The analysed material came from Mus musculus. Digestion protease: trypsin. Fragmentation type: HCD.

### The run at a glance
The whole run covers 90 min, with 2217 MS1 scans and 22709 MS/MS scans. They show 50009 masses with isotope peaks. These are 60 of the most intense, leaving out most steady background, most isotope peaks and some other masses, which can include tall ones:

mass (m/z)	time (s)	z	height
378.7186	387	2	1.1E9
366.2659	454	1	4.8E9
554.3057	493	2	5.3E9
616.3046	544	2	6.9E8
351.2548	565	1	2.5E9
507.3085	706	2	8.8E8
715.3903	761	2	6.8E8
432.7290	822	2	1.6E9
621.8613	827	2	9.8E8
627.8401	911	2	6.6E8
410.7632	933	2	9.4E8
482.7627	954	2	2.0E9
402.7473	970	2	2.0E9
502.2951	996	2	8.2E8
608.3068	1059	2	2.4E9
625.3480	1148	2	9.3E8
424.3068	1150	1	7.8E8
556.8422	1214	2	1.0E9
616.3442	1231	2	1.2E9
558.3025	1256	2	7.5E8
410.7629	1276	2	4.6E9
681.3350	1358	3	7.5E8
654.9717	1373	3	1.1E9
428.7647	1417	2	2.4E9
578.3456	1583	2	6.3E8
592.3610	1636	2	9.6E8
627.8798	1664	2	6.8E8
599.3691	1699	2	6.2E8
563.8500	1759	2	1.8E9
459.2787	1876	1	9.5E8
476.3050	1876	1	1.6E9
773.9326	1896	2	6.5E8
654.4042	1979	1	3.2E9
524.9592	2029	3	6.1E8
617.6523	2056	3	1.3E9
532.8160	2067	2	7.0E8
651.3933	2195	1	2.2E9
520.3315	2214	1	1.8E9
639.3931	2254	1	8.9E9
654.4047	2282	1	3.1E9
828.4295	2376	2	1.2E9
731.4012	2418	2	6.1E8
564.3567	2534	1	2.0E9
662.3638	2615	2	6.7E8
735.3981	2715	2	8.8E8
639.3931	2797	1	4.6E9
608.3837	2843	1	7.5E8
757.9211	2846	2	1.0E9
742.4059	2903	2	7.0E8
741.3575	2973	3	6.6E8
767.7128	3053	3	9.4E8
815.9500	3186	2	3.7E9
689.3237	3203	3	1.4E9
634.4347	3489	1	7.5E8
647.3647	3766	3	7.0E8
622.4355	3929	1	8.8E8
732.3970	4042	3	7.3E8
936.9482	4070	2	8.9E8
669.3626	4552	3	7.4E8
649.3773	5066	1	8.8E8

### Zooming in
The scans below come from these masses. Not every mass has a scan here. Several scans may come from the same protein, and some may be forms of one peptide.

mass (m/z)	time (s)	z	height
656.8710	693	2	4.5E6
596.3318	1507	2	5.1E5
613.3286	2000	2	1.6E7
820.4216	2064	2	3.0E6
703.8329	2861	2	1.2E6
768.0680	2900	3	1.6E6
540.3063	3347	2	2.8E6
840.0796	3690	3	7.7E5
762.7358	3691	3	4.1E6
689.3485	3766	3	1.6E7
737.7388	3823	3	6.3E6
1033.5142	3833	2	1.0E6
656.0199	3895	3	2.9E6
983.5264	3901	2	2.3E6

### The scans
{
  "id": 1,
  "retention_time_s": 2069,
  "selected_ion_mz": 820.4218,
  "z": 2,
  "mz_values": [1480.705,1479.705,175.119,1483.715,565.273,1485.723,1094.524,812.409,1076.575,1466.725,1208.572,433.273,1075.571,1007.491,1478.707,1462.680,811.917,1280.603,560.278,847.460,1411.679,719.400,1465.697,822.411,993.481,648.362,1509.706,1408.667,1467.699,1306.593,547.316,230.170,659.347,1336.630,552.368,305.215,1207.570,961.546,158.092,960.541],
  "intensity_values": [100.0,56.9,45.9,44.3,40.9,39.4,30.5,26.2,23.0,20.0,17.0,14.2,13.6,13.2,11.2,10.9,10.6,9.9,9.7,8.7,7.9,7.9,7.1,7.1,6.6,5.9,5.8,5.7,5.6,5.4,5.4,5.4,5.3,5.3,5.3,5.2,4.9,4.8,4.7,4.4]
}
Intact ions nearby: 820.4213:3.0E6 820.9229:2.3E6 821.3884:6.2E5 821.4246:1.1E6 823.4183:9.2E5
Fragment matches: 175.119 is y_1, 565.273 is y_4, 1207.570 is y_10, 433.273 is b_1, 547.316 is b_2, 648.362 is b_3, 719.400 is b_4, 847.460 is b_5, 960.541 is b_6, 1075.571 is b_7, 158.092 is y_1-NH3, 305.215 is cleaved tag, 961.546 is b_6 isotope
Sequence: [TMTpro]-QNTAQLDQFDR, near certain, 99%

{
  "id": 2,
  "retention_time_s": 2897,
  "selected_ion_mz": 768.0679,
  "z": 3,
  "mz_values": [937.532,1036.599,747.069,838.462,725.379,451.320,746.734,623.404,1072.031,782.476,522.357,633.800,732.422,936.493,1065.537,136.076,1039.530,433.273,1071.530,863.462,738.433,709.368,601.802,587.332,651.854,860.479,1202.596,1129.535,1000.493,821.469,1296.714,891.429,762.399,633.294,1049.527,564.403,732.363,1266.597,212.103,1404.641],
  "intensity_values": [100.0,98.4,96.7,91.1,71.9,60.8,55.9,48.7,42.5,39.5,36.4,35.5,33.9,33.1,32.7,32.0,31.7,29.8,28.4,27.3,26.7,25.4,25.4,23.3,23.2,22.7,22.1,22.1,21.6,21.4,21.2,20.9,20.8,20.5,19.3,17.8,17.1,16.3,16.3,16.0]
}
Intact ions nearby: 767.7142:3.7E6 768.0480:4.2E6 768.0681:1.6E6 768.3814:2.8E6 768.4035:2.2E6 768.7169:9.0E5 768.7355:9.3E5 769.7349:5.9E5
Fragment matches: 451.320 is y_1, 522.357 is y_2, 623.404 is y_3, 738.433 is y_4, 1000.493 is y_6, 1129.535 is y_7, 1266.597 is y_8, 633.800 is y_8++, 433.273 is b_1, 725.379 is b_3, 838.462 is b_4, 937.532 is b_5, 1036.599 is b_6, 587.332 is b_7++, 651.854 is b_8++, 709.368 is b_9++, 821.469 is y_5-CH4SO, 936.493 is y_6-CH4SO, 1065.537 is y_7-CH4SO, 1202.596 is y_8-CH4SO, 601.802 is y_8-CH4SO++, 746.734 is parent-CH4SO+++, 762.399 is parent-NH3+++, 136.076 is immonium Y, 747.069 is parent-CH4SO+++ isotope
Sequence: [TMTpro]-QYELVVHEDM[Oxidation]DTAK[TMTpro], near certain, 99%

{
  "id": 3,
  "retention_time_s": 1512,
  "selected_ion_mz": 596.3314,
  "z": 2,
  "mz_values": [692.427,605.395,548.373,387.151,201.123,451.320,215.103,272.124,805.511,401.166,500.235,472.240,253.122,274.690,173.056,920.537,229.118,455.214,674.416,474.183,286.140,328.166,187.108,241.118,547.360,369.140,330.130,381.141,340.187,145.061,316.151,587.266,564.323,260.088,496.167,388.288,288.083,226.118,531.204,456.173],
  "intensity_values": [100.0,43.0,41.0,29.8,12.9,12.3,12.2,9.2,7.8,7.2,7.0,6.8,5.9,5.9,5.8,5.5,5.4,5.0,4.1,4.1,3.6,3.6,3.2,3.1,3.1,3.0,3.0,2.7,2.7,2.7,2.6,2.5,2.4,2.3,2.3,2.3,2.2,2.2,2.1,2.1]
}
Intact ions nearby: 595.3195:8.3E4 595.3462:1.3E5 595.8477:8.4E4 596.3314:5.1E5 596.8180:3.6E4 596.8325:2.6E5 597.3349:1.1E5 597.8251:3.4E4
Fragment matches: 451.320 is y_1, 548.373 is y_2, 605.395 is y_3, 692.427 is y_4, 805.511 is y_5, 920.537 is y_6, 173.056 is b_2, 272.124 is b_3, 387.151 is b_4, 500.235 is b_5, 587.266 is b_6, 674.416 is y_4-H2O, 369.140 is b_4-H2O, 145.061 is a_2, 472.240 is a_5, 187.108 is int. DV-CO, 201.123 is int. IS, 215.103 is int. DV, 229.118 is int. DI, 316.151 is int. DIS, 330.130 is int. DVD
Sequence: GDVDISGPK[TMTpro], near certain, 99%

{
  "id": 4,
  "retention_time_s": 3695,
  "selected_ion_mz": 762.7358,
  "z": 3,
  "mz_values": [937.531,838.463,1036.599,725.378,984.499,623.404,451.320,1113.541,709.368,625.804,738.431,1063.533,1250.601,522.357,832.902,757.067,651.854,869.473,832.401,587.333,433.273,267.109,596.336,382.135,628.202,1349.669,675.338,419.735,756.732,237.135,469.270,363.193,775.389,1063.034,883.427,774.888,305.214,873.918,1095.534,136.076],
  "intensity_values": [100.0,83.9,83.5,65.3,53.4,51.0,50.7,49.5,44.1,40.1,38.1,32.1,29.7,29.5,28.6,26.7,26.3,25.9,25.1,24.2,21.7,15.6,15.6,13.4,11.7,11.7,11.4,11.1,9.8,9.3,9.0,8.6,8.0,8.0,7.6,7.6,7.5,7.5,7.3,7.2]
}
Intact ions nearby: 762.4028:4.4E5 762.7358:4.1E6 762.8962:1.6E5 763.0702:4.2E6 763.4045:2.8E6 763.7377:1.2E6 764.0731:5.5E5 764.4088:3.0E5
Against scan 2, the neutral mass is about 16.00 Da lighter. The peaks in common include that scan's b_6, b_7++, b_8++, b_9++, y_1, y_2, y_3 and y_4. Shifted by that mass, divided by the ion's charge: that scan's y_6 to 984.499, y_7 to 1113.541, y_8 to 1250.601, y_8++ to 625.804.
Fragment matches: 451.320 is y_1, 522.357 is y_2, 623.404 is y_3, 738.431 is y_4, 869.473 is y_5, 984.499 is y_6, 1113.541 is y_7, 1250.601 is y_8, 625.804 is y_8++, 1349.669 is y_9, 675.338 is y_9++, 433.273 is b_1, 596.336 is b_2, 725.378 is b_3, 838.463 is b_4, 937.531 is b_5, 1036.599 is b_6, 587.333 is b_7++, 651.854 is b_8++, 709.368 is b_9++, 774.888 is b_10++, 832.401 is b_11++, 1095.534 is y_7-H2O, 873.918 is b_12-H2O++, 756.732 is parent-H2O+++, 757.067 is parent-NH3+++, 237.135 is int. VH, 267.109 is int. HE, 382.135 is int. HED, 136.076 is immonium Y, 305.214 is cleaved tag, 775.389 is b_10++ isotope, 832.902 is b_11++ isotope
Sequence: [TMTpro]-QYELVVHEDMDTAK[TMTpro], near certain, 99%

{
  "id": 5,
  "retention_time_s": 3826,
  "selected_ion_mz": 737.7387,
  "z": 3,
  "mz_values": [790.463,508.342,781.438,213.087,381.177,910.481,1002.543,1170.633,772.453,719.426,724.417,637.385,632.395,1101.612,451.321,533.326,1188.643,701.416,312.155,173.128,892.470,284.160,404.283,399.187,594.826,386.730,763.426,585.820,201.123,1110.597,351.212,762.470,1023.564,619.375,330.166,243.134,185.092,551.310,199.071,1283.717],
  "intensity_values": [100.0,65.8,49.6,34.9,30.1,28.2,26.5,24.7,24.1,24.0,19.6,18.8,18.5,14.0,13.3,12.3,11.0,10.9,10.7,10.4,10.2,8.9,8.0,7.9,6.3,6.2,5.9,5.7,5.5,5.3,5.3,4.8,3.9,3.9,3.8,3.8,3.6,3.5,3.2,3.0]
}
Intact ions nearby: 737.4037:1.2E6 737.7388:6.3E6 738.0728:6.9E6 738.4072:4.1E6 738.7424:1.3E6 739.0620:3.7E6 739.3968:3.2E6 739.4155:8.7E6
Fragment matches: 451.321 is y_1, 508.342 is y_2, 637.385 is y_3, 724.417 is y_4, 781.438 is y_5, 910.481 is y_6, 1023.564 is y_7, 1110.597 is y_8, 404.283 is b_1, 533.326 is b_2, 632.395 is b_3, 719.426 is b_4, 790.463 is b_5, 1002.543 is b_7, 1101.612 is b_8, 1188.643 is b_9, 619.375 is y_3-H2O, 763.426 is y_5-H2O, 892.470 is y_6-H2O, 701.416 is b_4-H2O, 772.453 is b_5-H2O, 1170.633 is b_9-H2O, 1283.717 is b_10-H2O, 762.470 is a_5, 173.128 is int. SI-CO, 185.092 is int. PD-CO, 201.123 is int. SI, 213.087 is int. PD, 243.134 is int. IE, 312.155 is int. PDV, 330.166 is int. SIE, 399.187 is int. PDVS
Sequence: [TMTpro]-VEVSAPDVSIEGSEGK[TMTpro], near certain, 99%

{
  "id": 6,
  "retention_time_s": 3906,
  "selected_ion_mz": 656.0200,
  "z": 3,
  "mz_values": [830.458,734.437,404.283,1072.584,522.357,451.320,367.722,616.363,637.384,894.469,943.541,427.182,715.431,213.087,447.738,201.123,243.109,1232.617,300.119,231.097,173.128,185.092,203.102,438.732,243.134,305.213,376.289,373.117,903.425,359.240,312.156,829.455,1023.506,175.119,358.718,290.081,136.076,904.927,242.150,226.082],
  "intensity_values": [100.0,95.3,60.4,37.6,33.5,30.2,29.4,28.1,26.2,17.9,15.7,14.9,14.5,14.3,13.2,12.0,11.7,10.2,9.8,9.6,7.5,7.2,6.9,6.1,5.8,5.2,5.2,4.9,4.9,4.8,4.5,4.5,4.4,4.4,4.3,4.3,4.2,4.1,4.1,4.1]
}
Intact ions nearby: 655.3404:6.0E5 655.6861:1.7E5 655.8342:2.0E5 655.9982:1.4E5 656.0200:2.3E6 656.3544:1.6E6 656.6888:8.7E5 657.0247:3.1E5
Fragment matches: 451.320 is y_1, 522.357 is y_2, 637.384 is y_3, 734.437 is y_4, 367.722 is y_4++, 894.469 is y_5, 447.738 is y_5++, 1023.506 is y_6, 404.283 is b_1, 616.363 is b_3, 715.431 is b_4, 830.458 is b_5, 943.541 is b_6, 1072.584 is b_7, 1232.617 is b_8, 358.718 is y_4-H2O++, 438.732 is y_5-H2O++, 376.289 is a_1, 185.092 is int. PD-CO, 213.087 is int. PD, 243.134 is int. LE, 290.081 is int. EC[Carbamidomethyl], 312.156 is int. PDV, 373.117 is int. C[Carbamidomethyl]PD, 427.182 is int. PDVD, 305.213 is cleaved tag
Sequence: [TMTpro]-VPDVDLEC[Carbamidomethyl]PDAK[TMTpro], near certain, 99%

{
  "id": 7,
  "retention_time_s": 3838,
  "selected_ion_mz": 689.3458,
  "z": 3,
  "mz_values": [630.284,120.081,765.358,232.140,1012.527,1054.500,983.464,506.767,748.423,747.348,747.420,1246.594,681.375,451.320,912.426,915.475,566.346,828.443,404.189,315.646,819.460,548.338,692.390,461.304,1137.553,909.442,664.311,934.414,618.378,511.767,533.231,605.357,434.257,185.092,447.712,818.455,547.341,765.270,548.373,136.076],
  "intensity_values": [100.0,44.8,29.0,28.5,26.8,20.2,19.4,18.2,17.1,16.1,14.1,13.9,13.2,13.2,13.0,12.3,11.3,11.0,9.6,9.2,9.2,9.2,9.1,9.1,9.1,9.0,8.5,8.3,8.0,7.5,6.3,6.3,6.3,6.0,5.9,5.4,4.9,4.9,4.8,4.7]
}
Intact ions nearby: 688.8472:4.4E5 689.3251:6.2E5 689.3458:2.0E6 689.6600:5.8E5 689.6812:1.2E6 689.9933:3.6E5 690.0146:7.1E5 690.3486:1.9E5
Fragment matches: 451.320 is y_1, 566.346 is y_2, 681.375 is y_3, 828.443 is y_4, 915.475 is y_5, 1012.527 is y_6, 506.767 is y_6++, 434.257 is b_1, 664.311 is b_3, 765.358 is b_4, 912.426 is b_5, 983.464 is b_6, 1054.500 is b_7, 548.338 is y_2-H2O, 747.348 is b_4-H2O, 185.092 is int. PS, 120.081 is immonium F
Sequence: [TMTpro]-EDDTFAAPSFDDK[TMTpro], near certain, 99%

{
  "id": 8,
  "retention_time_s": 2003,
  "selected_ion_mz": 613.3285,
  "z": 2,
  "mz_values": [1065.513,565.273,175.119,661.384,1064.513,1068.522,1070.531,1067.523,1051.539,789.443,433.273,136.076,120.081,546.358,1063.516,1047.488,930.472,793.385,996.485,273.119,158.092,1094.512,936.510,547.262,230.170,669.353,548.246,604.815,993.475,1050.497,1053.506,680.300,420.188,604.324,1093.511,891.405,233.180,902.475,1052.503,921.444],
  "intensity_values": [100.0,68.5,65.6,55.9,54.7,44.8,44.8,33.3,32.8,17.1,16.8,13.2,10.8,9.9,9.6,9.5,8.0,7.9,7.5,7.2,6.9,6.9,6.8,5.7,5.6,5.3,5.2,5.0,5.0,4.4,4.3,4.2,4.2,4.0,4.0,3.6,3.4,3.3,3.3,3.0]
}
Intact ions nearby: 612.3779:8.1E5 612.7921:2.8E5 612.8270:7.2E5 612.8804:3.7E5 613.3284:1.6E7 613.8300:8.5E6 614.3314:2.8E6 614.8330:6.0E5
Relative to scan 1, the neutral mass is about 414.19 Da lighter. Shared peaks include scan 1's b_1, y_1 and y_4. Shifted by that mass: that scan's b_6 to 546.358 (b_2 here), b_7 to 661.384 (b_3 here), y_10 to 793.385 (y_6 here).
Fragment matches: 175.119 is y_1, 565.273 is y_4, 680.300 is y_5, 793.385 is y_6, 433.273 is b_1, 546.358 is b_2, 661.384 is b_3, 789.443 is b_4, 936.510 is b_5, 1051.539 is b_6, 158.092 is y_1-NH3, 273.119 is y_2-NH3, 420.188 is y_3-NH3, 547.262 is y_4-H2O, 548.246 is y_4-NH3, 604.324 is parent-H2O++, 604.815 is parent-NH3++, 120.081 is immonium F
Sequence: [TMTpro]-QLDQFDR, near certain, 99%

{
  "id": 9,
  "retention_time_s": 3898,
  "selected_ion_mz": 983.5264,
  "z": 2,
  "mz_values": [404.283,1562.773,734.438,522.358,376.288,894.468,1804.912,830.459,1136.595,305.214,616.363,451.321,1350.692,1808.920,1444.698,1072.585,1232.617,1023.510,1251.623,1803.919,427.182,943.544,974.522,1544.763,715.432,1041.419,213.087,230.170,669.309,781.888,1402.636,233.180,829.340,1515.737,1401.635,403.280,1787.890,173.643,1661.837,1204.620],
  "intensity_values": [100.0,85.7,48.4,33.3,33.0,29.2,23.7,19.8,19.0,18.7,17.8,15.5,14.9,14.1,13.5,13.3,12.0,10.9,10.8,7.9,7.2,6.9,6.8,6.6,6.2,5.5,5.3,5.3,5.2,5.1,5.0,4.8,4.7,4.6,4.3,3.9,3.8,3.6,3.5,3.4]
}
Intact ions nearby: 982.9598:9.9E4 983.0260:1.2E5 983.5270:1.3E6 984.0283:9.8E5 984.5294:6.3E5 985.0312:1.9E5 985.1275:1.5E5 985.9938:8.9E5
Same neutral mass as scan 6, at another charge and at about the same time. The peaks in common include that scan's b_6, b_7, b_8, y_1, y_2, y_4, y_5 and y_6.
Fragment matches: 451.321 is y_1, 522.358 is y_2, 734.438 is y_4, 894.468 is y_5, 1023.510 is y_6, 1136.595 is y_7, 1251.623 is y_8, 1350.692 is y_9, 1562.773 is y_11, 781.888 is y_11++, 404.283 is b_1, 616.363 is b_3, 715.432 is b_4, 830.459 is b_5, 943.544 is b_6, 1072.585 is b_7, 1232.617 is b_8, 1444.698 is b_10, 1515.737 is b_11, 1544.763 is y_11-H2O, 376.288 is a_1, 1204.620 is a_8, 974.522 is parent-H2O++, 213.087 is int. PD, 427.182 is int. PDVD, 669.309 is int. PDVDLE, 305.214 is cleaved tag
Sequence: [TMTpro]-VPDVDLEC[Carbamidomethyl]PDAK[TMTpro], near certain, 99%

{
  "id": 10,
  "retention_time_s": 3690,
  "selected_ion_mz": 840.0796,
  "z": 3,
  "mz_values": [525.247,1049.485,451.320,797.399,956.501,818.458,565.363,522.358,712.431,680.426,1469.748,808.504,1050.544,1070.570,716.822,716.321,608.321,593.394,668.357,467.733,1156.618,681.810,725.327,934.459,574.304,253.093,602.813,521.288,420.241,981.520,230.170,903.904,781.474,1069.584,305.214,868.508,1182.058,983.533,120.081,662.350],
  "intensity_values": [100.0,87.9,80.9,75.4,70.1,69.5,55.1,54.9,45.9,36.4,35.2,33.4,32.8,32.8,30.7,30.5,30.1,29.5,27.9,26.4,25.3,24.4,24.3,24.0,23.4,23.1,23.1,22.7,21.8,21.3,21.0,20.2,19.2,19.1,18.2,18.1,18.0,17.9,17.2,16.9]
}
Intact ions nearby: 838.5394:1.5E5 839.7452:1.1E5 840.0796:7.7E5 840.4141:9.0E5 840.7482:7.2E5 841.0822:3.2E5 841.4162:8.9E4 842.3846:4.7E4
Fragment matches: 451.320 is y_1, 565.363 is y_2, 712.431 is y_3, 956.501 is y_5, 1069.584 is y_6, 1156.618 is y_7, 1469.748 is y_10, 420.241 is b_1, 521.288 is b_2, 668.357 is b_3, 797.399 is b_4, 934.459 is b_5, 467.733 is b_5++, 1049.485 is b_6, 525.247 is b_6++, 681.810 is b_9++, 725.327 is b_10++, 903.904 is b_13++, 716.321 is b_10-H2O++, 253.093 is int. HD, 120.081 is immonium F, 305.214 is cleaved tag, 716.822 is b_10-H2O++ isotope
Sequence: [TMTpro]-DTFEHDPSESIDEFNK[TMTpro], near certain, 99%

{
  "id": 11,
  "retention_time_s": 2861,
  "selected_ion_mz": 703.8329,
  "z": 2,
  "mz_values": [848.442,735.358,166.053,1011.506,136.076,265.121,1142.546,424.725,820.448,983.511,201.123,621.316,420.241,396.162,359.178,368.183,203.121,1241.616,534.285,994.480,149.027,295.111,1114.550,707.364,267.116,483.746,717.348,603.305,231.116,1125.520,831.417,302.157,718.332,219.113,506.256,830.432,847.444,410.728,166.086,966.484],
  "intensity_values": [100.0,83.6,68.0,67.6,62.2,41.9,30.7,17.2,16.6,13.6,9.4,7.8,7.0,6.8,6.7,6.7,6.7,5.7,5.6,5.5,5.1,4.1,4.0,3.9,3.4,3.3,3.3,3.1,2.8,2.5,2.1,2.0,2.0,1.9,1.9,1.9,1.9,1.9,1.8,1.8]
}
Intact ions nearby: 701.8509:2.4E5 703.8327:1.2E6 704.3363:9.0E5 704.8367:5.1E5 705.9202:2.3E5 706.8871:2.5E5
Fragment matches: 166.053 is y_1, 265.121 is y_2, 396.162 is y_3, 420.241 is b_1, 534.285 is b_2, 621.316 is b_3, 735.358 is b_4, 848.442 is b_5, 1011.506 is b_6, 1142.546 is b_7, 1241.616 is b_8, 201.123 is y_2-CH4SO, 603.305 is b_3-H2O, 717.348 is b_4-H2O, 718.332 is b_4-NH3, 830.432 is b_5-H2O, 831.417 is b_5-NH3, 994.480 is b_6-NH3, 1125.520 is b_7-NH3, 707.364 is a_4, 820.448 is a_5, 983.511 is a_6, 1114.550 is a_7, 203.121 is int. MV-CO, 231.116 is int. MV, 267.116 is int. YM-CO, 295.111 is int. YM, 136.076 is immonium Y
Sequence: [TMTpro]-DNSNLYMVM[Oxidation], near certain, 99%

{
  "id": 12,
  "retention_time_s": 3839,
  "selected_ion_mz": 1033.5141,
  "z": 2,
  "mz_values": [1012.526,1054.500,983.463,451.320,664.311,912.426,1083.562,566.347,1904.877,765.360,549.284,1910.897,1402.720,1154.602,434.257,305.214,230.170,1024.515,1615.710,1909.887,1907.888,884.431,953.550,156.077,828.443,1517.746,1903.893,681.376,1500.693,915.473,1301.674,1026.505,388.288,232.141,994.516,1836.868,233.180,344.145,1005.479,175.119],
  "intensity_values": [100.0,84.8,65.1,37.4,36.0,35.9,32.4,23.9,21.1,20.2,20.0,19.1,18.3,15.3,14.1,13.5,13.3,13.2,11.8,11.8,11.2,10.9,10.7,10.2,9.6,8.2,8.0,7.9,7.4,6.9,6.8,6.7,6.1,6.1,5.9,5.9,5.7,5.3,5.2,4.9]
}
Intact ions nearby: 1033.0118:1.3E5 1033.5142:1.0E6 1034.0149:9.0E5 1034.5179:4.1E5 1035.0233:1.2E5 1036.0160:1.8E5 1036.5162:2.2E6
Same neutral mass as scan 7, at another charge and at about the same time. Shared peaks include that scan's b_6, b_7, y_1, y_2, y_3, y_4, y_5 and y_6.
Fragment matches: 451.320 is y_1, 566.347 is y_2, 681.376 is y_3, 828.443 is y_4, 915.473 is y_5, 1012.526 is y_6, 1083.562 is y_7, 1154.602 is y_8, 1301.674 is y_9, 1402.720 is y_10, 1517.746 is y_11, 434.257 is b_1, 549.284 is b_2, 664.311 is b_3, 765.360 is b_4, 912.426 is b_5, 983.463 is b_6, 1054.500 is b_7, 1500.693 is b_11, 1615.710 is b_12, 994.516 is y_6-H2O, 884.431 is a_5, 1026.505 is a_7, 1024.515 is parent-H2O++, 305.214 is cleaved tag
Sequence: [TMTpro]-EDDTFAAPSFDDK[TMTpro], near certain, 99%

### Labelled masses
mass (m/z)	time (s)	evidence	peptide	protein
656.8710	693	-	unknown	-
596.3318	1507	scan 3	GDVDISGPK[TMTpro]	Ahnak
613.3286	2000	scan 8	[TMTpro]-QLDQFDR	Prkaca
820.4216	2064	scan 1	[TMTpro]-QNTAQLDQFDR	Prkaca
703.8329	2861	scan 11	[TMTpro]-DNSNLYMVM[Oxidation]	Prkaca (or a close relative)
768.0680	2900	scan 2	[TMTpro]-QYELVVHEDM[Oxidation]DTAK[TMTpro]	Por
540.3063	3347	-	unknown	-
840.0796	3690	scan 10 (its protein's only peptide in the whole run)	[TMTpro]-DTFEHDPSESIDEFNK[TMTpro]	Bclaf1 (rests on one peptide)
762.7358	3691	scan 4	[TMTpro]-QYELVVHEDMDTAK[TMTpro]	Por
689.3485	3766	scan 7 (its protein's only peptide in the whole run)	[TMTpro]-EDDTFAAPSFDDK[TMTpro]	Dgkd (rests on one peptide)
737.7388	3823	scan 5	[TMTpro]-VEVSAPDVSIEGSEGK[TMTpro]	Ahnak
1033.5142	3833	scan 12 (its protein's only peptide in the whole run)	[TMTpro]-EDDTFAAPSFDDK[TMTpro]	Dgkd (rests on one peptide)
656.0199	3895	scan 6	[TMTpro]-VPDVDLEC[Carbamidomethyl]PDAK[TMTpro]	Ahnak
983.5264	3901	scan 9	[TMTpro]-VPDVDLEC[Carbamidomethyl]PDAK[TMTpro]	Ahnak

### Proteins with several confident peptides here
- Scans 1, 8 and 11: 3 peptides of cAMP-dependent protein kinase catalytic subunit alpha (Prkaca, P05132). These scans cover residues 36-46 and 113-121 of its 351 residues. 1 of the peptides could also come from a close relative.
- Scans 3, 5, 6 and 9: 3 peptides of AHNAK nucleoprotein (Ahnak, E9Q616). These scans cover residues 784-799, 1938-1949 and 3037-3045 of its 5656 residues.